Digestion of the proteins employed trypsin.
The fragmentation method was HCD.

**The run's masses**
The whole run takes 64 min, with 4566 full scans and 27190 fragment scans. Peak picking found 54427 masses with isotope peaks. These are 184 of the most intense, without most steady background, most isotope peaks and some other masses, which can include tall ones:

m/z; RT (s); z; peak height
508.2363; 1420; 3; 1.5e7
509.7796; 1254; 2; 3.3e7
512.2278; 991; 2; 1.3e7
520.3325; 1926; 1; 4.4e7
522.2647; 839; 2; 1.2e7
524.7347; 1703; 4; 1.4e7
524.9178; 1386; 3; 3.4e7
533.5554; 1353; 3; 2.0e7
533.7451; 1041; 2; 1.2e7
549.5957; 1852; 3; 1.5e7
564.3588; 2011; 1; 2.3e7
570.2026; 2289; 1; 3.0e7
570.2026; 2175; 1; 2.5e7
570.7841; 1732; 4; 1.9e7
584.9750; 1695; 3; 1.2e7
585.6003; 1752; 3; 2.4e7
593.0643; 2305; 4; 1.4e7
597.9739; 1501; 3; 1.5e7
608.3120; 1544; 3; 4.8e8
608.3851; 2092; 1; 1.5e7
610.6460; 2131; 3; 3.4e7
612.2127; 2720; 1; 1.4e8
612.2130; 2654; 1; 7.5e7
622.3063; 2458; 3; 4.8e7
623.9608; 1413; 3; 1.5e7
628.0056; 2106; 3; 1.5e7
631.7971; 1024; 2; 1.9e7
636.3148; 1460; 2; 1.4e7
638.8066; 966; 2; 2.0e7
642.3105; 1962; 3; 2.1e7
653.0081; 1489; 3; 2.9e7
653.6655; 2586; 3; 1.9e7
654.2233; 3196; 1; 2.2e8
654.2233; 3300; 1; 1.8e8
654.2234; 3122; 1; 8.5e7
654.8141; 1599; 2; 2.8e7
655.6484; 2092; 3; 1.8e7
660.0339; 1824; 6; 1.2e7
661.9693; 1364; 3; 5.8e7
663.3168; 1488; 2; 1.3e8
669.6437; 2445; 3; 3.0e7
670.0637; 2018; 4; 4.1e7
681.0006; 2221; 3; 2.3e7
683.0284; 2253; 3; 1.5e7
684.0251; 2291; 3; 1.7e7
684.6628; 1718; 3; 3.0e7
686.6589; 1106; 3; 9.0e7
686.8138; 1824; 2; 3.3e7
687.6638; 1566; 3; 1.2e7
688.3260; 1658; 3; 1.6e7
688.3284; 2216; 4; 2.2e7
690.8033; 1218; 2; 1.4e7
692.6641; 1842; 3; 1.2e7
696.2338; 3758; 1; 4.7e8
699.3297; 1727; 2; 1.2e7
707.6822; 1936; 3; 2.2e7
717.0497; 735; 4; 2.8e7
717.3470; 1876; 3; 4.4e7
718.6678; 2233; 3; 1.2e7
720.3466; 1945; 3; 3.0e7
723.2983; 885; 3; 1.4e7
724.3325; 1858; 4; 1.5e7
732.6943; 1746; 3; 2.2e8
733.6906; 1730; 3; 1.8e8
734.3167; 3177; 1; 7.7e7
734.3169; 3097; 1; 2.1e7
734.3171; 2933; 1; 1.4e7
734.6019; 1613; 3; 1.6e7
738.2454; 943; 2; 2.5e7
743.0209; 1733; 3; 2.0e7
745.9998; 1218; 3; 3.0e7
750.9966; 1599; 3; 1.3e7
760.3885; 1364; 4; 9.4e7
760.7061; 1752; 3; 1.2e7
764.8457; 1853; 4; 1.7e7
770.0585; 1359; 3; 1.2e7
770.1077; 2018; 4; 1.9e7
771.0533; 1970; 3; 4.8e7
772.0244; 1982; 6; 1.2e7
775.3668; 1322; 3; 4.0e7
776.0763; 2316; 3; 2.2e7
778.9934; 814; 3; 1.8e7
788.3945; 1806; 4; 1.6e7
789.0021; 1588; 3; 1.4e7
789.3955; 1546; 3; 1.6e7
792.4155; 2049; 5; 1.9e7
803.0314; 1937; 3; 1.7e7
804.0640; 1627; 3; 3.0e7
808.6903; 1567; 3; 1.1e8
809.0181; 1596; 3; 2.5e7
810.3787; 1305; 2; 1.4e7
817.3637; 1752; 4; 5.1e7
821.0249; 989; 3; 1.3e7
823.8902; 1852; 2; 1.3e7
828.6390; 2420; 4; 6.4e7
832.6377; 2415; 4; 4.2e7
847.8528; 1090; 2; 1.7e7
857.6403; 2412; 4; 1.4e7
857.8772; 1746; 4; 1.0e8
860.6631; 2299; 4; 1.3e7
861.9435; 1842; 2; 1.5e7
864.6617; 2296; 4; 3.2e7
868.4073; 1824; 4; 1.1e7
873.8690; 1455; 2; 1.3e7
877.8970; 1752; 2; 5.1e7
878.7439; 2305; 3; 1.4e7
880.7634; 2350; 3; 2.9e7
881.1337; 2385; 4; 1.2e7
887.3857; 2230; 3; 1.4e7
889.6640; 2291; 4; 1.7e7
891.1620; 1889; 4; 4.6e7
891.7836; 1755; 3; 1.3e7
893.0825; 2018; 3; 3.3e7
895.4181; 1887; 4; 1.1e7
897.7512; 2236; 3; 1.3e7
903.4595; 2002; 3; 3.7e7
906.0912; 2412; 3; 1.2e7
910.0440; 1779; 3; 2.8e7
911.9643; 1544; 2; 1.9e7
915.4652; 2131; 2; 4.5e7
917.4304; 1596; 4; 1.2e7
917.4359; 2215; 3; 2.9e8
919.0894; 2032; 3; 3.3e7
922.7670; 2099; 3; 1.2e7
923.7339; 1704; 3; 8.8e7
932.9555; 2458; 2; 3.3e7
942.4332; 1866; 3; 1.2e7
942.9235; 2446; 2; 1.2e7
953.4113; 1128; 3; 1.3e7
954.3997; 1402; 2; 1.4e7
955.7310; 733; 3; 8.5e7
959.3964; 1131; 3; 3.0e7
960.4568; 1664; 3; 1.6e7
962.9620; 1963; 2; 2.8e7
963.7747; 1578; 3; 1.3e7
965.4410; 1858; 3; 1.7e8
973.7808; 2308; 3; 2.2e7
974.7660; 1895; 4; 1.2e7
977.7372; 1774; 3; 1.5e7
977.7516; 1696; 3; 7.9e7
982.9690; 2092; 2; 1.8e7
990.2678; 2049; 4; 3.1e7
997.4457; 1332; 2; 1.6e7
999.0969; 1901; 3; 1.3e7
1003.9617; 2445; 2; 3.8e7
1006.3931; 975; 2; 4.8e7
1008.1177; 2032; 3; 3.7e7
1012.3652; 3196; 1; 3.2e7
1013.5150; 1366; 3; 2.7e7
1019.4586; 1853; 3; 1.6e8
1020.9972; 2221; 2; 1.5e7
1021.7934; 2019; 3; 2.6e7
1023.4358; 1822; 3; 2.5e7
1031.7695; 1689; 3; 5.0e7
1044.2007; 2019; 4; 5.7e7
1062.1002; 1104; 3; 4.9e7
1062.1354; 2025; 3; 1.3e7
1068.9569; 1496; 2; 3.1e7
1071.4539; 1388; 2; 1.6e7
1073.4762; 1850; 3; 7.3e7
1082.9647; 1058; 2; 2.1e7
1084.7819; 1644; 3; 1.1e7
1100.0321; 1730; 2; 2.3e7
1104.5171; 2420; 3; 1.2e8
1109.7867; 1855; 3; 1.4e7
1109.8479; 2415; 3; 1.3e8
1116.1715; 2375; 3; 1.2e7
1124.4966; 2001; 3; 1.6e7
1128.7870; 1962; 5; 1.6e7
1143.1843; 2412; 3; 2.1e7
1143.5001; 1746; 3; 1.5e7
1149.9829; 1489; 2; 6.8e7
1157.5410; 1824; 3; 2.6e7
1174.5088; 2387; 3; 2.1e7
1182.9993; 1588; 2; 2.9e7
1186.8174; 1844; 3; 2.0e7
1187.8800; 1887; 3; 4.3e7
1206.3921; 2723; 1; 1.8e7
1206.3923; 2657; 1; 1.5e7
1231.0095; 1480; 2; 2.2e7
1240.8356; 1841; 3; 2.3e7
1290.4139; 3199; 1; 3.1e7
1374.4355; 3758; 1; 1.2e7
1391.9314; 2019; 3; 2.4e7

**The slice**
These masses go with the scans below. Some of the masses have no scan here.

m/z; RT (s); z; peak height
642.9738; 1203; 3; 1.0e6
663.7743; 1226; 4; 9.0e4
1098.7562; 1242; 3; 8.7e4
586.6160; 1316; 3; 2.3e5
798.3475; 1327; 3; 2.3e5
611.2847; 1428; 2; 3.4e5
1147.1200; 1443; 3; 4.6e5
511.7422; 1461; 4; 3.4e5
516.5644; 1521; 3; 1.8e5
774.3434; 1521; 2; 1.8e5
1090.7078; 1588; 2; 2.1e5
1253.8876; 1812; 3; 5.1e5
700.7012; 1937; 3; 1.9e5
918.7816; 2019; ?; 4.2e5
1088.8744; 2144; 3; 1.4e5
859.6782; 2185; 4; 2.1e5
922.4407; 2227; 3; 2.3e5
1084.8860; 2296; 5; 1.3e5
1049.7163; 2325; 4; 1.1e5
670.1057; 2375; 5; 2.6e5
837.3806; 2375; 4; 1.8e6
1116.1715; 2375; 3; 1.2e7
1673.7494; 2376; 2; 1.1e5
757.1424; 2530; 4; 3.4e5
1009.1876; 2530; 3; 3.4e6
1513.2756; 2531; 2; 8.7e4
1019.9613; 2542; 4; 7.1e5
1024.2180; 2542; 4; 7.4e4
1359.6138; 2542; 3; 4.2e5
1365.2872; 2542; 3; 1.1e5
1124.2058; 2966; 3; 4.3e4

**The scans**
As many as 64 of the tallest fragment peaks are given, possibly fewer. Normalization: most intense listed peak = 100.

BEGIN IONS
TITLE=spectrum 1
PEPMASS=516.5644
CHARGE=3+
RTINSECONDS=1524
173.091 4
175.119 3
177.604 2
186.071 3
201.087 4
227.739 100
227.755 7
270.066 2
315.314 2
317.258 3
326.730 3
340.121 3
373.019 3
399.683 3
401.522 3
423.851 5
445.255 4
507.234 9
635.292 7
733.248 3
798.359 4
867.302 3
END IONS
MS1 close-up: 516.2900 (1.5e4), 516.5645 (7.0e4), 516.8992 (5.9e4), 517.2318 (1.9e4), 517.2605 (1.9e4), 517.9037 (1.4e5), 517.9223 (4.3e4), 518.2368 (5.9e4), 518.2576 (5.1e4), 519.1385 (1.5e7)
Ions assigned: y1 (175.119) | y4 (507.234) | y5 (635.292) | y6 (798.359) | y6^2 (399.683) | b2 (201.087) | a2 (173.091)
First choice: AETYEGVYQC[+57.0215]TAR
P(correct): 90%

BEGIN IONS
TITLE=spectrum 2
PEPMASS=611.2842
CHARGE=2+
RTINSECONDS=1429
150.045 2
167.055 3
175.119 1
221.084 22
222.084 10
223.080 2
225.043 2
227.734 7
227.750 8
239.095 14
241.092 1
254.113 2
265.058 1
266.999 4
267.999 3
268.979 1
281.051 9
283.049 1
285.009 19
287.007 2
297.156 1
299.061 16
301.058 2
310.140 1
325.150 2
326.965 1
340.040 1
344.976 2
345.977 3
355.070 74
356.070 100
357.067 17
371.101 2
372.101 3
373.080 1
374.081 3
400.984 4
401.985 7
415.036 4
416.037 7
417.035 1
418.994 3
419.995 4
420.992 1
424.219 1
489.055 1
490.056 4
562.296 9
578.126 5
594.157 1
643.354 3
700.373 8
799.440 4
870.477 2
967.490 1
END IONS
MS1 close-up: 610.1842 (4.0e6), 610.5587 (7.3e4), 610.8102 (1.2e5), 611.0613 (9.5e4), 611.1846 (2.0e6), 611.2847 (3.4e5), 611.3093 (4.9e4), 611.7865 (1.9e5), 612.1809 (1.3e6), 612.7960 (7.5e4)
Ions assigned: y1 (175.119) | y7 (643.354) | y8 (700.373) | y9 (799.440) | y10 (870.477) | b2 (265.058) | b3-H3PO4 (254.113) | b4-H3PO4 (325.150) | b5-H3PO4 (424.219) | precursor-H3PO4^2 (562.296)
First choice: S[+79.9663]PSAVGPSGGGLR
P(correct): 85%

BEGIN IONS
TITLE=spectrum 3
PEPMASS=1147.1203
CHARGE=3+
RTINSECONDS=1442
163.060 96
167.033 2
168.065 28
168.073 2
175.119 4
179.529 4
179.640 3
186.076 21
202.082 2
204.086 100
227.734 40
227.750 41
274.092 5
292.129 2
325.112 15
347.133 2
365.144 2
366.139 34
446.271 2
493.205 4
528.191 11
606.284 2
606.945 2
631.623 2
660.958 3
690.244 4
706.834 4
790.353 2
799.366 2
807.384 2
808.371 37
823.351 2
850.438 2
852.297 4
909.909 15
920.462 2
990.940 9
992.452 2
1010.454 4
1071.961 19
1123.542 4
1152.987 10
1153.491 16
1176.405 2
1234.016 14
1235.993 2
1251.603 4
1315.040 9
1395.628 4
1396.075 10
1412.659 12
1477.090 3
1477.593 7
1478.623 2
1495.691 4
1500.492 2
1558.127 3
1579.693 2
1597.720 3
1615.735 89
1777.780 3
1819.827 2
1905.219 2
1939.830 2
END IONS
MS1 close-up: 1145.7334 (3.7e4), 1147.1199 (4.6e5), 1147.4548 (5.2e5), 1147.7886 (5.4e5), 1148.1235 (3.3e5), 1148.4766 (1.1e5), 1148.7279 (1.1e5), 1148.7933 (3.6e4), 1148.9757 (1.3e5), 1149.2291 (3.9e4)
Ions assigned: y1 (175.119) | y4 (446.271) | y7 (807.384) | y8 (920.462) | b2 (202.082) | b3 (365.144) | b4 (493.205) | b5 (606.284) | y7-NH3 (790.353) | b3-H2O (347.133) | oxonium HexNAc-2H2O (168.065) | oxonium HexNAc-H2O (186.076) | oxonium HexNAc (204.086) | oxonium HexHexNAc (366.139) | oxonium Hex2HexNAc (528.191) | Y2^3 (606.945) | Y3^3 (660.958) | Y0^2 (706.834) | Y1^2 (808.371) | Y2^2 (909.909) | Y3^2 (990.940) | Y4^2 (1071.961) | Y5^2 (1152.987) | Y0 (1412.659) | Y1 (1615.735) | internal YQ (292.129) | Y5^2 isotope (1153.491)
First choice: NSYQLC[+57.0215]SN[+2026.6870]GTLR
P(correct): 90%

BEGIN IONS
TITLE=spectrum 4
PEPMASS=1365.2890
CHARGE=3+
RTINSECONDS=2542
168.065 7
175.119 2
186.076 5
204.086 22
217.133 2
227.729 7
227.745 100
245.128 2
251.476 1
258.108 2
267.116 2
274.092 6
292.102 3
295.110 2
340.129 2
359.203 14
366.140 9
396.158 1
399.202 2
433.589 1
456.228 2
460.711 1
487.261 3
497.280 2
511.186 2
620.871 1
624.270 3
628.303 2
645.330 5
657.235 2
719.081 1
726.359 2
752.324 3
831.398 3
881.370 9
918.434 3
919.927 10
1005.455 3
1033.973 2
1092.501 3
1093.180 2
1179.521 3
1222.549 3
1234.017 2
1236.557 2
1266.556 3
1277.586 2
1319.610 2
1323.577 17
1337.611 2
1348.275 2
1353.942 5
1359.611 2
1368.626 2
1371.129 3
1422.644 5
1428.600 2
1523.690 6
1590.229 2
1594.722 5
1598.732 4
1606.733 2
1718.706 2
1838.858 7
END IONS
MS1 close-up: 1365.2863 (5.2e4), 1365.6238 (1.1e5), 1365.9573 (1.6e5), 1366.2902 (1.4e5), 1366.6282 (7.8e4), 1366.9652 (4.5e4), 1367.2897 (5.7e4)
Ions assigned: y1 (175.119) | y3 (359.203) | y4 (487.261) | y6 (645.330) | y8 (831.398) | y9 (918.434) | y10 (1005.455) | y11 (1092.501) | y12 (1179.521) | y13 (1266.556) | y14 (1323.577) | y15 (1422.644) | y16 (1523.690) | y17 (1594.722) | y19 (1838.858) | y19^2 (919.927) | y22^2 (1033.973) | y28^2 (1371.129) | y32^2 (1606.733) | b2 (295.110) | b3 (396.158) | b4 (511.186) | b5 (624.270) | b6 (752.324) | b7 (881.370) | y2-NH3 (245.128) | y6-NH3 (628.303) | a2 (267.116)
First choice: MYTDIQEPM[+15.9949]LNAAQEQFGGNPFATVGSSSSSGEGTQPSR via the M+1 peak
P(correct): 55%
Other candidates: MYTDIQEP[+15.9949]MLNAAQEQFGGNPFATVGSSSSSGEGTQPSR via the M+1 peak (confidence 30%)
The site of the modification is ambiguous.

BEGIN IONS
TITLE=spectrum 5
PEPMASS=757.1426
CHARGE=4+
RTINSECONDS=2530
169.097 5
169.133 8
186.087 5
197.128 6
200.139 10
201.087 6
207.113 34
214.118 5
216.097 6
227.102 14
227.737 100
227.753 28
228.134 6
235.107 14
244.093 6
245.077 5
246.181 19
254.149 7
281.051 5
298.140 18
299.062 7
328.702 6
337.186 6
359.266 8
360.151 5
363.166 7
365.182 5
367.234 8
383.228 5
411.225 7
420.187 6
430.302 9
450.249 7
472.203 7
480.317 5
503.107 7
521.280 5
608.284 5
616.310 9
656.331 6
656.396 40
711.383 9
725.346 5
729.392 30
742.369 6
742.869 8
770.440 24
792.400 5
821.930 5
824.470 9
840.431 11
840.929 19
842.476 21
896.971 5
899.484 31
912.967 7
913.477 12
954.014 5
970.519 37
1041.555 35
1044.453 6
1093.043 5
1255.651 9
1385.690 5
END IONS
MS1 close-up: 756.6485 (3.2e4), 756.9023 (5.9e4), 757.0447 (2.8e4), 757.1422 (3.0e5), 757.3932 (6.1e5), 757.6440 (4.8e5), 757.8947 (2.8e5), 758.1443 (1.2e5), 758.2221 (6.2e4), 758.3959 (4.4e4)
Ions assigned: y2 (246.181) | y3 (359.266) | y4 (430.302) | y6 (656.396) | y6^2 (328.702) | y7 (770.440) | y8^2 (450.249) | y9 (970.519) | y10 (1041.555) | y10^2 (521.280) | y12 (1255.651) | y18^2 (912.967) | b2 (235.107) | b3 (363.166) | b4 (420.187) | b6 (616.310) | b7 (729.392) | b8 (842.476) | b7-H2O (711.383) | b8-H2O (824.470) | a2 (207.113) | internal PV-CO (169.133) | internal QG (186.087) | internal PV (197.128) | internal NI-CO (200.139) | internal AE (201.087) | internal VN (214.118) | internal SQ (216.097) | internal PE (227.102) | internal NI (228.134) | internal EN (244.093) | internal ED (245.077) | internal GPV (254.149) | internal PEA (298.140) | internal GSSQ (360.151) | internal GPVL (367.234) | internal PEAI (411.225) | internal NIED (472.203) | internal PVLIG (480.317) | y18^2 isotope (913.477)
First choice: SFQGPVLIGSSQGGVNIEDVAAENPEAIVK
P(correct): 99%

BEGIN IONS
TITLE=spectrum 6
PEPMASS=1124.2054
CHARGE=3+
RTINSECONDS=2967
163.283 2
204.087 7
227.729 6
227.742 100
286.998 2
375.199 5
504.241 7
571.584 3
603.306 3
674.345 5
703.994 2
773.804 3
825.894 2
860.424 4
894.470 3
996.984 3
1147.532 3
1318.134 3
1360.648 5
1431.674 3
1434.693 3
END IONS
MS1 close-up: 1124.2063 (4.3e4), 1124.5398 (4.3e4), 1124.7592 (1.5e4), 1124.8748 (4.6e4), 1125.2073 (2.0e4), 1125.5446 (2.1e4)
Ions assigned: y4 (375.199) | y5 (504.241) | y6 (603.306) | y7 (674.345) | y8 (860.424) | y13 (1360.648) | y14 (1431.674) | b11 (1147.532)
First choice: VNFGQSTDLNAFVGAVSMTAADSNLWAVEGGNK
P(correct): 90%

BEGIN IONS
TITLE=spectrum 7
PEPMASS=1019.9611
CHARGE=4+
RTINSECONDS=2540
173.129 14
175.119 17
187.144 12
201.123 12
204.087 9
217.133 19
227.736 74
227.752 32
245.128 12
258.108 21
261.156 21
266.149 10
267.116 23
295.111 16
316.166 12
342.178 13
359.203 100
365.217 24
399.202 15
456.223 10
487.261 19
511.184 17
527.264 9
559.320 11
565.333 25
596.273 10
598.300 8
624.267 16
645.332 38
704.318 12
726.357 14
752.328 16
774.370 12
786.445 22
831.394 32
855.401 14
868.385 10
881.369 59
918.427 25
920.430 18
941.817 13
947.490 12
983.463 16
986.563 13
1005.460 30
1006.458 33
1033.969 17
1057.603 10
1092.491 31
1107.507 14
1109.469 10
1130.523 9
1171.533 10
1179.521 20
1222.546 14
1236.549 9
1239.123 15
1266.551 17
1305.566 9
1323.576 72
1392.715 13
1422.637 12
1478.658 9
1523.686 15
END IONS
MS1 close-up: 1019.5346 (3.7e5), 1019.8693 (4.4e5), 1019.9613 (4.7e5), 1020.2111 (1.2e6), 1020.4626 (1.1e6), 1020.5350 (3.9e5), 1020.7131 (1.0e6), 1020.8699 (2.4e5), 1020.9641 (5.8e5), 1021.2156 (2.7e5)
Ions assigned: y1 (175.119) | y3 (359.203) | y4 (487.261) | y6 (645.332) | y7 (774.370) | y8 (831.394) | y9 (918.427) | y10 (1005.460) | y11 (1092.491) | y12 (1179.521) | y13 (1266.551) | y14 (1323.576) | y15 (1422.637) | y16 (1523.686) | y22^2 (1033.969) | y23^2 (1107.507) | y24^2 (1171.533) | b2 (295.111) | b4 (511.184) | b5 (624.267) | b6 (752.328) | b7 (881.369) | b9 (1109.469) | b10 (1222.546) | b13 (1478.658) | y3-NH3 (342.178) | y14-H2O (1305.566) | a2 (267.116) | a5 (596.273) | internal TV-CO (173.129) | internal TV (201.123) | internal PF-CO (217.133) | internal PF (245.128) | internal QE (258.108) | internal PFA (316.166) | internal PMLNA (527.264) | internal PMLNAA (598.300) | y10 isotope (1006.458)
First choice: MYTDIQEPMLNAAQEQFGGNPFATVGSSSSSGEGTQPSR
P(correct): 99%

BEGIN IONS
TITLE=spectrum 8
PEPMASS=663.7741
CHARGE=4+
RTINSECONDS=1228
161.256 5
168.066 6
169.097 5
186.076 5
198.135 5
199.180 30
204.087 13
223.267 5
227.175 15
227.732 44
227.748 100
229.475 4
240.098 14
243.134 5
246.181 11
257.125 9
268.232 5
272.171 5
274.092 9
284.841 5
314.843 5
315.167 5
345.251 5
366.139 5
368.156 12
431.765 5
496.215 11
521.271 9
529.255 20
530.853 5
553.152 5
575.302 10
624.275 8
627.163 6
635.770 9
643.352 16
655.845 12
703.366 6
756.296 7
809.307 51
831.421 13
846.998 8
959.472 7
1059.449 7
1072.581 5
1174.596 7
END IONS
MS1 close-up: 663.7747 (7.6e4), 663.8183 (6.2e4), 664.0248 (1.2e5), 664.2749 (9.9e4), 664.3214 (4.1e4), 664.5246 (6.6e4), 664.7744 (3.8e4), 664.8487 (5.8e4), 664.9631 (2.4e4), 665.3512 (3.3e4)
Ions assigned: y2 (272.171) | y4 (529.255) | y9 (1059.449) | y20^3 (809.307) | y21^3 (846.998) | b2 (227.175) | a2 (199.180)
First choice: LLC[+57.0215]GQHSC[+57.0215]ENPC[+57.0215]HAGNC[+57.0215]QPC[+57.0215]PR
P(correct): 60%

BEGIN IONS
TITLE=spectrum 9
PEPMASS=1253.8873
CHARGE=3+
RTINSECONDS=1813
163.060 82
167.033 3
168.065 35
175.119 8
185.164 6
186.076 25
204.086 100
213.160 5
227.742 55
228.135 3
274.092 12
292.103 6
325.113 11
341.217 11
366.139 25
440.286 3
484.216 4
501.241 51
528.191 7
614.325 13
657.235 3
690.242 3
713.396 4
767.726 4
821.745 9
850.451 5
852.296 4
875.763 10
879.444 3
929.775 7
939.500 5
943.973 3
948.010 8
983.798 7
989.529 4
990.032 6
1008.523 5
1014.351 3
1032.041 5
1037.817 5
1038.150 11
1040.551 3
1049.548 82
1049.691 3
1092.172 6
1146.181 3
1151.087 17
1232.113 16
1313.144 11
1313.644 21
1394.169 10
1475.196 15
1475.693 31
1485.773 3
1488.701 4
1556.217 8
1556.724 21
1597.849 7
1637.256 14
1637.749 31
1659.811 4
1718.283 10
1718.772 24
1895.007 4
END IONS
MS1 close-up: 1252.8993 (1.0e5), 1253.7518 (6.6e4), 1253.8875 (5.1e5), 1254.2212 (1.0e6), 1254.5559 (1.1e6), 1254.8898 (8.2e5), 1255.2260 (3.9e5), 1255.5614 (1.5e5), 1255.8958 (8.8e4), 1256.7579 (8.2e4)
Ions assigned: y1 (175.119) | y4 (501.241) | y5 (614.325) | y6 (713.396) | y7 (850.451) | y9 (1008.523) | b2 (213.160) | b3 (341.217) | b4 (440.286) | y4-NH3 (484.216) | a2 (185.164) | oxonium HexNAc-2H2O (168.065) | oxonium HexNAc-H2O (186.076) | oxonium HexNAc (204.086) | oxonium HexHexNAc (366.139) | oxonium Hex2HexNAc (528.191) | Y2^3 (767.726) | Y3^3 (821.745) | Y4^3 (875.763) | Y5^3 (929.775) | Y0^2 (948.010) | Y1^2 (1049.548) | Y2^2 (1151.087) | Y3^2 (1232.113) | Y4^2 (1313.144) | Y5^2 (1394.169) | Y0 (1895.007) | internal VQ (228.135) | Y4^2 isotope (1313.644)
First choice: LVQVGIYNGTHVIPNDR, glycosylated (about 1865 Da of glycan, composition uncertain)
P(correct): 90%

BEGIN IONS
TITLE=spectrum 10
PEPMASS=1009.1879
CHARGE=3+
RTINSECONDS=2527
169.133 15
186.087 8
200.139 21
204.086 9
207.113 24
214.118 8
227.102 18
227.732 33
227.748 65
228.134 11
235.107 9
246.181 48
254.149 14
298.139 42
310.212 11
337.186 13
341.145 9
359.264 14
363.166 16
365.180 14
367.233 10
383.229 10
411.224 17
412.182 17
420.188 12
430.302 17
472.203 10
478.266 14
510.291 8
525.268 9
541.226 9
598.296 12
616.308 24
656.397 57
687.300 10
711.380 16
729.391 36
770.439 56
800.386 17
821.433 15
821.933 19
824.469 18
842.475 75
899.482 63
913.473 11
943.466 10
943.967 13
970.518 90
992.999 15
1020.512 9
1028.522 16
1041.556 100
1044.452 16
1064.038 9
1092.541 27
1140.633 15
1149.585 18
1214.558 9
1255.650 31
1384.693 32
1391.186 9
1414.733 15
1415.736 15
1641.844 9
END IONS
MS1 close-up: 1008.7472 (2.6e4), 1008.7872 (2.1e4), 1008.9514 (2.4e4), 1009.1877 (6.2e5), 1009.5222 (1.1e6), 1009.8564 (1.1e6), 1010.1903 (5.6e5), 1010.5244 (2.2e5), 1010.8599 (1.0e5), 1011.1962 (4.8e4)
The same neutral mass as scan 5, in a different charge state and at about the same time. The peaks in common include that scan's y2, y3, y4, y6, y7, y9, y10 and y12.
Ions assigned: y2 (246.181) | y3 (359.264) | y4 (430.302) | y6 (656.397) | y7 (770.439) | y9 (970.518) | y10 (1041.556) | y11 (1140.633) | y12 (1255.650) | y13 (1384.693) | y20^2 (1020.512) | y21^2 (1064.038) | y22^2 (1092.541) | b2 (235.107) | b3 (363.166) | b4 (420.188) | b6 (616.308) | b7 (729.391) | b8 (842.475) | b15 (1414.733) | b17 (1641.844) | b6-H2O (598.296) | b7-H2O (711.380) | b8-H2O (824.469) | a2 (207.113) | internal QG (186.087) | internal NI-CO (200.139) | internal VN (214.118) | internal PE (227.102) | internal NI (228.134) | internal GPV (254.149) | internal PEA (298.139) | internal PVL (310.212) | internal ENP (341.145) | internal GPVL (367.233) | internal PEAI (411.224) | internal AENP (412.182) | internal NIED (472.203) | internal PEAIV (510.291) | b15 isotope (1415.736)
First choice: SFQGPVLIGSSQGGVNIEDVAAENPEAIVK
P(correct): 99%

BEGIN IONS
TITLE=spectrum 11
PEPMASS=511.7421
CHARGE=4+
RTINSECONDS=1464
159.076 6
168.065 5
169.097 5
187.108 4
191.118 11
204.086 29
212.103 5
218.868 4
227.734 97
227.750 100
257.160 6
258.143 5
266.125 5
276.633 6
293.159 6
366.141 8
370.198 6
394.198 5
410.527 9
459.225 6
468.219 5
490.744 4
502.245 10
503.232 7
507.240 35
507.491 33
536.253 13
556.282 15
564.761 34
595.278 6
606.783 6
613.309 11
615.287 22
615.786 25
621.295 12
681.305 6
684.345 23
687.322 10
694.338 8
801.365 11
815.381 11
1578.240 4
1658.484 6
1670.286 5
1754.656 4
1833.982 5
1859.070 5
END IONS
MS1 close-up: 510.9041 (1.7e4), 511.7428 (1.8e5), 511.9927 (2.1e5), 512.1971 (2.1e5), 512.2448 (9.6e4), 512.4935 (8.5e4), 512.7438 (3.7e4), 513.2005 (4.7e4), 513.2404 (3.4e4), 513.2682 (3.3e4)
Ions assigned: y5 (556.282) | y6 (687.322) | y7 (801.365) | y11^2 (536.253) | y12^2 (564.761) | y13^2 (615.287) | y13^3 (410.527) | b6 (613.309) | b7 (684.345) | b8 (815.381) | y2-H2O (257.160) | y2-NH3 (258.143) | a2 (191.118) | precursor-H2O^4 (507.240) | precursor-H2O^4 isotope (507.491) | y13^2 isotope (615.786)
First choice: AFTHGVAMTGGGGVNMGSHQK
P(correct): 90%

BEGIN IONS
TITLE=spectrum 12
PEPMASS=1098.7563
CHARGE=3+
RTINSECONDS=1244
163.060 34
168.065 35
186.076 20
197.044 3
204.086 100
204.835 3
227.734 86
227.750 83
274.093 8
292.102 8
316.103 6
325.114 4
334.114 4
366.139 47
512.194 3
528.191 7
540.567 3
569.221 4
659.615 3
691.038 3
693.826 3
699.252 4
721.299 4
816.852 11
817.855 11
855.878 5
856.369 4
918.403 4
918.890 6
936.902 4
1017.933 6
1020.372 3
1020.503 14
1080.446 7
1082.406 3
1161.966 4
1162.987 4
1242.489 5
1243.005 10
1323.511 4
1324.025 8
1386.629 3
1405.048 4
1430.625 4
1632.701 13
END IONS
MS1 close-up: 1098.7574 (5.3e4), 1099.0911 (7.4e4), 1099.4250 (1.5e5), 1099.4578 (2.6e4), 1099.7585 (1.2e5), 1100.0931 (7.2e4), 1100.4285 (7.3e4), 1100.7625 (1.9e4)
Ions assigned: none
First choice: unassigned

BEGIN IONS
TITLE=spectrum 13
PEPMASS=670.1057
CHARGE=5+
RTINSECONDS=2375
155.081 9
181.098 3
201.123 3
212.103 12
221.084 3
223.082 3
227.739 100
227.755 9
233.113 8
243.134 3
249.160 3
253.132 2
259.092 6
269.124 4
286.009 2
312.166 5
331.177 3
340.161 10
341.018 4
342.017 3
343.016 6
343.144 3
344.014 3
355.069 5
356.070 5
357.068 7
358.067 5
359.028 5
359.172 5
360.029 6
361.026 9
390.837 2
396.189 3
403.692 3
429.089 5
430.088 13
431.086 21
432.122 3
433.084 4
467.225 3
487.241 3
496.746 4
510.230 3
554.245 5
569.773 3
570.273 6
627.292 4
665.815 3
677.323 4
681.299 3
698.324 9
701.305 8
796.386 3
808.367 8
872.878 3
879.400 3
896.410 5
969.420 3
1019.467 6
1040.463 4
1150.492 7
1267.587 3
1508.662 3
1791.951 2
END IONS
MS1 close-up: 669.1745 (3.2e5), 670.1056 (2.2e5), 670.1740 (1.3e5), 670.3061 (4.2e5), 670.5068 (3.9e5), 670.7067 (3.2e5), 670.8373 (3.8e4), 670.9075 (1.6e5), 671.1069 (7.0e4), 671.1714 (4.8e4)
Ions assigned: y2 (233.113) | b7 (677.323) | b8 (808.367) | b11 (1019.467) | b12 (1150.492) | b16 (1508.662) | a2 (249.160)
First choice: LYQSAGGMPGGMPGGFPGGGAPPSGGASSGPTIEEVD
P(correct): 60%

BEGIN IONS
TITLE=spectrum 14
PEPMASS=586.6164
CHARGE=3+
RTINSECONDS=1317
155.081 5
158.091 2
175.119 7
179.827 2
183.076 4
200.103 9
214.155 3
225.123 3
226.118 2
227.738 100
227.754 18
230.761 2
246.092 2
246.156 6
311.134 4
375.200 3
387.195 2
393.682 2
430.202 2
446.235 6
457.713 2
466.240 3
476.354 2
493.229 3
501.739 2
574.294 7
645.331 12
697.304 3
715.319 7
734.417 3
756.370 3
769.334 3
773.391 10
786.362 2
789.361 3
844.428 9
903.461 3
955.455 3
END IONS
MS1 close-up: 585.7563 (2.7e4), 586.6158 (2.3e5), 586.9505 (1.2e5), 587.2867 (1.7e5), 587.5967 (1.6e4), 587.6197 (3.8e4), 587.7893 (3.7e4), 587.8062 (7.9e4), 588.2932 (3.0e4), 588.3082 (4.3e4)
Ions assigned: y1 (175.119) | y2 (246.156) | y3 (375.200) | y4 (446.235) | y5 (574.294) | y6 (645.331) | y7 (773.391) | y7^2 (387.195) | y8 (844.428) | b7 (715.319) | b8 (786.362) | y1-NH3 (158.091) | y7-NH3 (756.370) | y9-NH3 (955.455) | b2-NH3 (225.123) | b7-H2O (697.304) | b8-NH3 (769.334) | a2 (214.155) | internal GAA (200.103)
First choice: QIQGC[+57.0215]GAAQAQAQAEAR
P(correct): 99%

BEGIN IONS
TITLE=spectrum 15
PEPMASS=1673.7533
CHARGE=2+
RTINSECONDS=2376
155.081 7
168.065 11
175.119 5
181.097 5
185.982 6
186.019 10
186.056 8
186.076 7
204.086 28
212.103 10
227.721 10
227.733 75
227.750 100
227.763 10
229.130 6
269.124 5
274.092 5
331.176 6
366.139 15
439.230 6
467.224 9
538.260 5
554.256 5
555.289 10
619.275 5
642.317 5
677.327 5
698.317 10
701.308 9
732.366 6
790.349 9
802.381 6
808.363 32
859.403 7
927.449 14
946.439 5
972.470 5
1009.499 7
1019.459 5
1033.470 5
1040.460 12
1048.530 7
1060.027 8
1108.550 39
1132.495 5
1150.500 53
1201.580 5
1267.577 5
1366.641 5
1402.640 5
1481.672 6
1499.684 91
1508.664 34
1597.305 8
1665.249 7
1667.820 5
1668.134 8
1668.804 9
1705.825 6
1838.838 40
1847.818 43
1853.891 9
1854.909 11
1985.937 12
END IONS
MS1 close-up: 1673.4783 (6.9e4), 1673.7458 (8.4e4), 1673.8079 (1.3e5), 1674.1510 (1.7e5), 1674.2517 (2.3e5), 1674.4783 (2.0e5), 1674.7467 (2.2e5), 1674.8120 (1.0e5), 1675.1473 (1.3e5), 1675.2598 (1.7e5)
Ions assigned: y7 (802.381) | y8 (859.403) | y9 (946.439) | y10 (1033.470) | y15 (1402.640) | y16 (1499.684) | y21 (1838.838) | b7 (677.327) | b8 (808.363) | b11 (1019.459) | b12 (1150.500) | b16 (1508.664) | b21 (1847.818) | y16-H2O (1481.672) | b8-H2O (790.349) | b12-H2O (1132.495) | precursor-NH3^2 (1665.249) | internal PGG (212.103) | internal PGGG (269.124) | internal PPSGGA (467.224)
First choice: LYQSAGGMPGGMPGGFPGGGAPPSGGASSGPTIEEVD
P(correct): 90%

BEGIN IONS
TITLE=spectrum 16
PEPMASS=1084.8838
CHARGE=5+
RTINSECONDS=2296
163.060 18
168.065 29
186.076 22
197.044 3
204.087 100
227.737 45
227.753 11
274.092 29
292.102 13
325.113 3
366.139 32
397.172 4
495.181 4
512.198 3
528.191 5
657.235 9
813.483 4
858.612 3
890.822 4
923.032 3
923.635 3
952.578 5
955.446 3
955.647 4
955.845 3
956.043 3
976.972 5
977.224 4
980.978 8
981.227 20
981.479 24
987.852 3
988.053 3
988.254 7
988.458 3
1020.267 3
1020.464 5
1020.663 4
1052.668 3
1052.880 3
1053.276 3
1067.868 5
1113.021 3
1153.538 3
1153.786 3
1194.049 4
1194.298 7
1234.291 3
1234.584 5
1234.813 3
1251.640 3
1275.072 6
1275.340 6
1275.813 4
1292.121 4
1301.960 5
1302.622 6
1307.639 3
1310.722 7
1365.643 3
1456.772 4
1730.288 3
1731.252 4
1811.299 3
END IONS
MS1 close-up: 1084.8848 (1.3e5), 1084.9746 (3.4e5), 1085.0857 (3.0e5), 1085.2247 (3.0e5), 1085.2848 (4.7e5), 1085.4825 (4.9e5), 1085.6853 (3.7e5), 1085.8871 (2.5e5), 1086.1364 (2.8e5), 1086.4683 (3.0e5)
Ions assigned: none
First choice: none found

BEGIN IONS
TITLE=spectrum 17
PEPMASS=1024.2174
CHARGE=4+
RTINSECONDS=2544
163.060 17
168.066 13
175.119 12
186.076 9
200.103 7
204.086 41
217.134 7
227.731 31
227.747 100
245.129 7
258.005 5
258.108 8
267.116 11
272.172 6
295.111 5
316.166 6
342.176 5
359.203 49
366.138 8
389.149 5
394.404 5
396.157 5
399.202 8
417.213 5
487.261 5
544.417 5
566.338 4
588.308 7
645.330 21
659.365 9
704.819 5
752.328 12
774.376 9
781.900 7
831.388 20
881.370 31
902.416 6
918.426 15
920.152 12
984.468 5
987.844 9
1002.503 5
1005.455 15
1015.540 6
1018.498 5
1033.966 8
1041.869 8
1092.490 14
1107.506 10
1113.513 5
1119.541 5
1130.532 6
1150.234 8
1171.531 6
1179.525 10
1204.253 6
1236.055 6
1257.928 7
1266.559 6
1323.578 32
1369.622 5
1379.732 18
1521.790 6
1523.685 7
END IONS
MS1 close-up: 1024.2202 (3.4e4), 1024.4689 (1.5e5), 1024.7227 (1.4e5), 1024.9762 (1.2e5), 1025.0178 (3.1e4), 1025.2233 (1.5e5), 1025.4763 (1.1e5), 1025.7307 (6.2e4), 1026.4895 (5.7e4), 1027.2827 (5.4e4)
Ions assigned: y1 (175.119) | y3 (359.203) | y4 (487.261) | y5 (588.308) | y6 (645.330) | y7 (774.376) | y8 (831.388) | y9 (918.426) | y10 (1005.455) | y11 (1092.490) | y12 (1179.525) | y13 (1266.559) | y14 (1323.578) | y16 (1523.685) | y22^2 (1033.966) | y23^2 (1107.506) | y24^2 (1171.531) | y25^2 (1236.055) | b2 (295.111) | b3 (396.157) | b6 (752.328) | b7 (881.370) | y2-NH3 (245.129) | y3-NH3 (342.176) | a2 (267.116) | internal AQ (200.103) | internal QE (258.108) | internal PFA (316.166) | internal PFAT (417.213)
First choice: MYTDIQEPM[+15.9949]LNAAQEQFGGNPFATVGSSSSSGEGTQPSR via the M+1 peak
P(correct): 55%
Other candidates: MYTDIQEP[+15.9949]MLNAAQEQFGGNPFATVGSSSSSGEGTQPSR via the M+1 peak (confidence 30%)
The site of the modification is ambiguous.

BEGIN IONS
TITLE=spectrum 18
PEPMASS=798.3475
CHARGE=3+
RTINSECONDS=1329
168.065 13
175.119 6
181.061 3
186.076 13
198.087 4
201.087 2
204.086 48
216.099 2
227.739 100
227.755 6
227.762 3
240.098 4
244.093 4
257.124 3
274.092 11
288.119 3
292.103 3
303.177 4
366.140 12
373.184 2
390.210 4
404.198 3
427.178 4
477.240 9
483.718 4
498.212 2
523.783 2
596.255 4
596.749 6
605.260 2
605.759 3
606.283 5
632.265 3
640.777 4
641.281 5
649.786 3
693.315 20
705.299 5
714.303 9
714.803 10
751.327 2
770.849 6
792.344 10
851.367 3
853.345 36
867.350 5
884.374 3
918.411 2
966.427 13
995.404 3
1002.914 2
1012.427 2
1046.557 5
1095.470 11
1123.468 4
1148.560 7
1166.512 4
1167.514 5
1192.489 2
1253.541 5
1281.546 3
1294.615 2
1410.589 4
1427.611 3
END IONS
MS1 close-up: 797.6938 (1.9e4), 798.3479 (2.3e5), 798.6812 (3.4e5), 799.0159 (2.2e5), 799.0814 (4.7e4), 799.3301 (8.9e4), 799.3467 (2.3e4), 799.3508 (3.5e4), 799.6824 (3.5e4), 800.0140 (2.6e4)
Ions assigned: y1 (175.119) | y2 (303.177) | y3 (390.210) | y4 (477.240) | y5 (606.283) | y6 (693.315) | y7 (853.345) | y7^2 (427.178) | y8 (966.427) | y8^2 (483.718) | y9 (1095.470) | y10 (1166.512) | y11 (1253.541) | b2 (244.093) | b8 (884.374) | b9 (1012.427) | b12^2 (649.786) | b13 (1427.611) | b13^2 (714.303) | b14^2 (770.849) | y3-NH3 (373.184) | b7-H2O (751.327) | b8-NH3 (867.350) | b9-NH3 (995.404) | b9-NH3^2 (498.212) | b10-NH3 (1123.468) | b11-H2O^2 (605.260) | b12-NH3 (1281.546) | b12-H2O^2 (640.777) | b13-NH3 (1410.589) | b13-H2O^2 (705.299) | a2 (216.099) | precursor-H2O^3 (792.344) | internal AE (201.087) | internal QQ (257.124) | internal SAE (288.119) | b11-H2O^2 isotope (605.759) | b12-H2O^2 isotope (641.281) | b13^2 isotope (714.803) | y10 isotope (1167.514)
First choice: QDSSLHTDQQSAEIC[+57.0215]SESSQR
P(correct): 99%

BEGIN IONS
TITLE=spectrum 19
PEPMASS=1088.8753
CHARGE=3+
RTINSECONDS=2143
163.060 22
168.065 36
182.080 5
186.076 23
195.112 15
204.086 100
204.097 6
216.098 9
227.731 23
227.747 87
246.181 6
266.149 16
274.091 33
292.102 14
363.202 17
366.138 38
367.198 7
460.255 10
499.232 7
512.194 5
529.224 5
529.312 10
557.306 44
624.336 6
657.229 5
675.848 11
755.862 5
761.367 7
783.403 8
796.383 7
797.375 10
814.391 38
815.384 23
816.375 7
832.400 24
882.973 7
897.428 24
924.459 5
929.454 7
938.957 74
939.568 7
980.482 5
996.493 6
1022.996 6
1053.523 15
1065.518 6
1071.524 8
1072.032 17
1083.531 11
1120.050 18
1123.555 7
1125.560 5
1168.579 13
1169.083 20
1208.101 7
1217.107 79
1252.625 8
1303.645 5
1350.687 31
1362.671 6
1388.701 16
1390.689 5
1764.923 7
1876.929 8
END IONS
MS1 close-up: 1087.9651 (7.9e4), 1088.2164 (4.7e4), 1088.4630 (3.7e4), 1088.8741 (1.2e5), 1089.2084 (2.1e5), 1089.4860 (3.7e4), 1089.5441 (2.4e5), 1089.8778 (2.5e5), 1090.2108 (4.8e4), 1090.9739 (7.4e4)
Ions assigned: y2 (246.181) | y5 (624.336) | y8 (897.428) | y9 (996.493) | y10 (1053.523) | y13 (1350.687) | y13^2 (675.848) | y14^2 (755.862) | y18^2 (938.957) | y20^2 (1022.996) | y21^2 (1071.524) | y22^2 (1120.050) | y23^2 (1168.579) | y24^2 (1217.107) | y25^2 (1252.625) | b2 (216.098) | b7 (761.367) | b8 (832.400) | b9 (929.454) | b11 (1123.555) | b14 (1388.701) | y15-H2O^2 (797.375) | y24-H2O^2 (1208.101) | b5-H2O (529.224) | b8-H2O (814.391) | b8-NH3 (815.384) | internal PP (195.112) | internal APP (266.149) | internal APPP (363.202) | internal TAPP (367.198) | internal PPPPA (460.255) | internal PPPPPA (557.306) | y21^2 isotope (1072.032) | y23^2 isotope (1169.083)
First choice: NTTTELTAPPPPPAPPATC[+57.0215]PSLGVGTDTNYVK
P(correct): 90%

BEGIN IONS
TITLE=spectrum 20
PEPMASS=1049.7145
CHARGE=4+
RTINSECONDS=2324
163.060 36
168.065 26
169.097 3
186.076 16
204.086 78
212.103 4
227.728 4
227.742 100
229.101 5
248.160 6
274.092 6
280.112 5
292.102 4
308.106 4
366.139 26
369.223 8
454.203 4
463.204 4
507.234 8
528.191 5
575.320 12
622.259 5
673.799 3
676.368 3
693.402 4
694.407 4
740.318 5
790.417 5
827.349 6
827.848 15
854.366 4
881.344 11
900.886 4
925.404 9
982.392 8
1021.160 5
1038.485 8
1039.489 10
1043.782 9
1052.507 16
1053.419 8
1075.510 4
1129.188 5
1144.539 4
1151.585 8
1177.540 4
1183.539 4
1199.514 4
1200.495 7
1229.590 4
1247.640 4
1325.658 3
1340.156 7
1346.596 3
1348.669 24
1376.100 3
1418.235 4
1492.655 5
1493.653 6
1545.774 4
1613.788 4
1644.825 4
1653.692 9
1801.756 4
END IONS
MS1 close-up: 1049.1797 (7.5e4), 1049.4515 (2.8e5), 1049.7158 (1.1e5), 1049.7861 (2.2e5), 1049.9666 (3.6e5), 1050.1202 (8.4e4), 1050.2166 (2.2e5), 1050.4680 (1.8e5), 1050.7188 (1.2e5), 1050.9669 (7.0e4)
Ions assigned: y2 (248.160) | y5 (575.320) | y6 (676.368) | y7 (790.417) | y9 (1052.507) | y11-NH3 (1247.640) | b13-NH3 (1325.658) | oxonium HexNAc-2H2O (168.065) | oxonium HexNAc-H2O (186.076) | oxonium HexNAc (204.086) | oxonium HexHexNAc (366.139) | oxonium Hex2HexNAc (528.191) | Y3^3 (1021.160) | Y5^3 (1129.188) | Y1^2 (1348.669)
First choice: FIHGGANVTGFQLVDFNTPMVTK with an N-glycan of about 1703 Da, composition not settled
P(correct): 90%

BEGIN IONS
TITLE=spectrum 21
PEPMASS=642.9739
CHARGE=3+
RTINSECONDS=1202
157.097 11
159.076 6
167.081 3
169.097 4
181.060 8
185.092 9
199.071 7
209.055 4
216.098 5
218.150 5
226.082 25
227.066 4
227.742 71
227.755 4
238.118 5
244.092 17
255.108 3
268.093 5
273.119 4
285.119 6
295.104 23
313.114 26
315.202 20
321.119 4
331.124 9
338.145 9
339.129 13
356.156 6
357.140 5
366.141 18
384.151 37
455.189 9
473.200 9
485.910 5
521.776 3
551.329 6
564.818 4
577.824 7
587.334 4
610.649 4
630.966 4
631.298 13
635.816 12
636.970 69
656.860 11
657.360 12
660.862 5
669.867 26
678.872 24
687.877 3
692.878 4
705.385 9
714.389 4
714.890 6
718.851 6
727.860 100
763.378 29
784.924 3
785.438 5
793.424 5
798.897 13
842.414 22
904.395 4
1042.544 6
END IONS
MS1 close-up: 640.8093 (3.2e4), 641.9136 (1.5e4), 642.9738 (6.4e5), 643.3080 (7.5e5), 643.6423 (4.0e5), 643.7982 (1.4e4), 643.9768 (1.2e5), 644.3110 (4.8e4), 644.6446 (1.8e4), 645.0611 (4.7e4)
Ions assigned: y2 (218.150) | y3 (315.202) | y8 (904.395) | y11^2 (635.816) | y13^2 (727.860) | y14^2 (763.378) | y15^2 (798.897) | y16^2 (842.414) | b2 (244.092) | b3 (331.124) | b5 (473.200) | y13-H3PO4^2 (678.872) | y13-H2O^2 (718.851) | y14-H3PO4^2 (714.389) | y16-H3PO4^2 (793.424) | b2-H2O (226.082) | b2-NH3 (227.066) | b3-H2O (313.114) | b4-H2O (384.151) | b5-H2O (455.189) | a2 (216.098) | precursor-H2O^3 (636.970) | internal PS-CO (157.097) | internal SA (159.076) | internal PS-H2O (167.081) | internal AP (169.097) | internal PS (185.092) | internal NSA-H2O (255.108) | internal NSA (273.119) | internal PSPIR (551.329) | y14-H3PO4^2 isotope (714.890)
First choice: ENSAAPSPIRPHSTS[+79.9663]PAK
P(correct): 50%
Other candidates: ENSAAPSPIRPHS[+79.9663]TSPAK (confidence 30%); ENSAAPSPIRPHST[+79.9663]SPAK (confidence 5%)
The site of the modification is ambiguous.

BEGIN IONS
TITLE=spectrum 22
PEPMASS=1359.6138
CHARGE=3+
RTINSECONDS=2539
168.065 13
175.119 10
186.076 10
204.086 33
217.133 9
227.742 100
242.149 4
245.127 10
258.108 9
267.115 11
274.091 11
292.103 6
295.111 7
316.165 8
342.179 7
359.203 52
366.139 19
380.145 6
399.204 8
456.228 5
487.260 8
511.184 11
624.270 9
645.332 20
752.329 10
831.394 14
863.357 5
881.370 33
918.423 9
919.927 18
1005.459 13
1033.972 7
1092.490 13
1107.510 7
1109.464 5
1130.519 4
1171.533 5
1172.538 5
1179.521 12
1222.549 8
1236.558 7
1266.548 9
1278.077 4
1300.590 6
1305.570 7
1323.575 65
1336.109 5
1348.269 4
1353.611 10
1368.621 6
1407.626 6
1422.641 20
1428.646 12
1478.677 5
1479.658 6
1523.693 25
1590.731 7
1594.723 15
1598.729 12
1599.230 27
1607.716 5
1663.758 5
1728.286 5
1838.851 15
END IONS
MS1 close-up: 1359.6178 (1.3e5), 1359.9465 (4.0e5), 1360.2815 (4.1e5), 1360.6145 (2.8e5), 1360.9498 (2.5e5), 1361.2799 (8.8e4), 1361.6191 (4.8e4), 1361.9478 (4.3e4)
Same neutral mass as scan 7, at another charge and at about the same time. Shared peaks include scan 7's y12, y13, y14, y15, y16, y22^2, y23^2 and y24^2.
Ions assigned: y1 (175.119) | y3 (359.203) | y4 (487.260) | y6 (645.332) | y8 (831.394) | y9 (918.423) | y10 (1005.459) | y11 (1092.490) | y12 (1179.521) | y13 (1266.548) | y14 (1323.575) | y15 (1422.641) | y16 (1523.693) | y17 (1594.723) | y19 (1838.851) | y19^2 (919.927) | y22^2 (1033.972) | y23^2 (1107.510) | y24^2 (1171.533) | y32^2 (1598.729) | b2 (295.111) | b4 (511.184) | b5 (624.270) | b6 (752.329) | b7 (881.370) | b9 (1109.464) | b10 (1222.549) | b12 (1407.626) | y2-NH3 (245.127) | y3-NH3 (342.179) | y14-H2O (1305.570) | b7-H2O (863.357) | a2 (267.115) | precursor-H2O^3 (1353.611) | internal IQ (242.149) | internal QE (258.108) | internal PFA (316.165) | internal YTD (380.145) | internal PMLN (456.228) | y32^2 isotope (1599.230)
First choice: MYTDIQEPMLNAAQEQFGGNPFATVGSSSSSGEGTQPSR
P(correct): 99%

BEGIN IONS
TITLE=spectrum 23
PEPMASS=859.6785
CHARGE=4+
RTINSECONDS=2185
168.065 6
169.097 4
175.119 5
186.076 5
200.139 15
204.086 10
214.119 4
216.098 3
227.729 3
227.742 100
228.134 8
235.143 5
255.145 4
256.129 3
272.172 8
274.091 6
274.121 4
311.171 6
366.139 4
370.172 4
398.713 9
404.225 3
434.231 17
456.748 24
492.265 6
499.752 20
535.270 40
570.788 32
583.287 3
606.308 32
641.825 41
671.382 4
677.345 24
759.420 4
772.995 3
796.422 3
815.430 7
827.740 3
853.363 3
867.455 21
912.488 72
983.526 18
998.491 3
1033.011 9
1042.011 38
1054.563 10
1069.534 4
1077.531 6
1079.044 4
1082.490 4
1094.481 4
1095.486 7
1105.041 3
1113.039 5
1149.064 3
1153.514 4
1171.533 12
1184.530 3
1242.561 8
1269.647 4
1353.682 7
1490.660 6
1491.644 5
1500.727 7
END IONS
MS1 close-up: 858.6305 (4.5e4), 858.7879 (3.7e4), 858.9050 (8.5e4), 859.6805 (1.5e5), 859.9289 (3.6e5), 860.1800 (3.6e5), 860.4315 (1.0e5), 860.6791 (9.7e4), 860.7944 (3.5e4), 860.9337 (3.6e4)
Ions assigned: y1 (175.119) | y2 (272.172) | y7 (671.382) | y9 (815.430) | y10 (912.488) | y10^2 (456.748) | y11 (983.526) | y11^2 (492.265) | y12 (1054.563) | y15 (1269.647) | y18 (1500.727) | y25^2 (1042.011) | y26^2 (1077.531) | y27^2 (1113.039) | b8 (796.422) | b8^2 (398.713) | b9 (867.455) | b9^2 (434.231) | b10 (998.491) | b10^2 (499.752) | b11 (1069.534) | b11^2 (535.270) | b12^2 (570.788) | b13^2 (606.308) | b14^2 (641.825) | b15 (1353.682) | b15^2 (677.345) | y2-NH3 (255.145) | y4-NH3^2 (235.143) | y25-H2O^2 (1033.011) | internal AP (169.097) | internal AAA (214.119) | internal ASG (216.098) | internal PAS (256.129) | internal AAM (274.121) | internal AAAP (311.171) | internal PGSGA (370.172)
First choice: [+42.0106]-AASKPVEAAMAAAAAPASGNGVGSSGGTAAPGSGAGTLPR
P(correct): 90%

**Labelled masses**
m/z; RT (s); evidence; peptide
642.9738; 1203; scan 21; ENSAAPSPIRPHSTS[+79.9663]PAK (site uncertain)
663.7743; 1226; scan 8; LLC[+57.0215]GQHSC[+57.0215]ENPC[+57.0215]HAGNC[+57.0215]QPC[+57.0215]PR (uncertain)
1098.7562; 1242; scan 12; unknown
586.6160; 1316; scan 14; QIQGC[+57.0215]GAAQAQAQAEAR
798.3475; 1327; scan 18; QDSSLHTDQQSAEIC[+57.0215]SESSQR
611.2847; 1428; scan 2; S[+79.9663]PSAVGPSGGGLR
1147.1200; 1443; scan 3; NSYQLC[+57.0215]SN[+2026.6870]GTLR
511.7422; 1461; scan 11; AFTHGVAMTGGGGVNMGSHQK
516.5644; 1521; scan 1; AETYEGVYQC[+57.0215]TAR
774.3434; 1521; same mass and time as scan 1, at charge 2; AETYEGVYQC[+57.0215]TAR
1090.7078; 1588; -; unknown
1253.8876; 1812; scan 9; LVQVGIYNGTHVIPNDR with an N-glycan of about 1865 Da, composition not settled
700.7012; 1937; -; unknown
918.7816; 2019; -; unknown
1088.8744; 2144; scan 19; NTTTELTAPPPPPAPPATC[+57.0215]PSLGVGTDTNYVK
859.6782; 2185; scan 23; [+42.0106]-AASKPVEAAMAAAAAPASGNGVGSSGGTAAPGSGAGTLPR
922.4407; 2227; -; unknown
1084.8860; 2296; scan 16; unknown
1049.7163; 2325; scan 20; FIHGGANVTGFQLVDFNTPMVTK plus an N-glycan near 1703 Da; its composition is open
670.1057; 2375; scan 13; LYQSAGGMPGGMPGGFPGGGAPPSGGASSGPTIEEVD (uncertain)
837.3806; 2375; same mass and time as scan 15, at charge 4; LYQSAGGMPGGMPGGFPGGGAPPSGGASSGPTIEEVD
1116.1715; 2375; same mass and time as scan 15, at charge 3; LYQSAGGMPGGMPGGFPGGGAPPSGGASSGPTIEEVD
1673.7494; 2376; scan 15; LYQSAGGMPGGMPGGFPGGGAPPSGGASSGPTIEEVD
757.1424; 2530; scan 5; SFQGPVLIGSSQGGVNIEDVAAENPEAIVK
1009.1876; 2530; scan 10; SFQGPVLIGSSQGGVNIEDVAAENPEAIVK
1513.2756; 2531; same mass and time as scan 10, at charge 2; SFQGPVLIGSSQGGVNIEDVAAENPEAIVK
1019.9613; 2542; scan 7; MYTDIQEPMLNAAQEQFGGNPFATVGSSSSSGEGTQPSR
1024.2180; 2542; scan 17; MYTDIQEPM[+15.9949]LNAAQEQFGGNPFATVGSSSSSGEGTQPSR via the M+1 peak (site uncertain)
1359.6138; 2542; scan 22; MYTDIQEPMLNAAQEQFGGNPFATVGSSSSSGEGTQPSR
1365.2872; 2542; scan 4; MYTDIQEPM[+15.9949]LNAAQEQFGGNPFATVGSSSSSGEGTQPSR via the M+1 peak (site uncertain)
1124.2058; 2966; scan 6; VNFGQSTDLNAFVGAVSMTAADSNLWAVEGGNK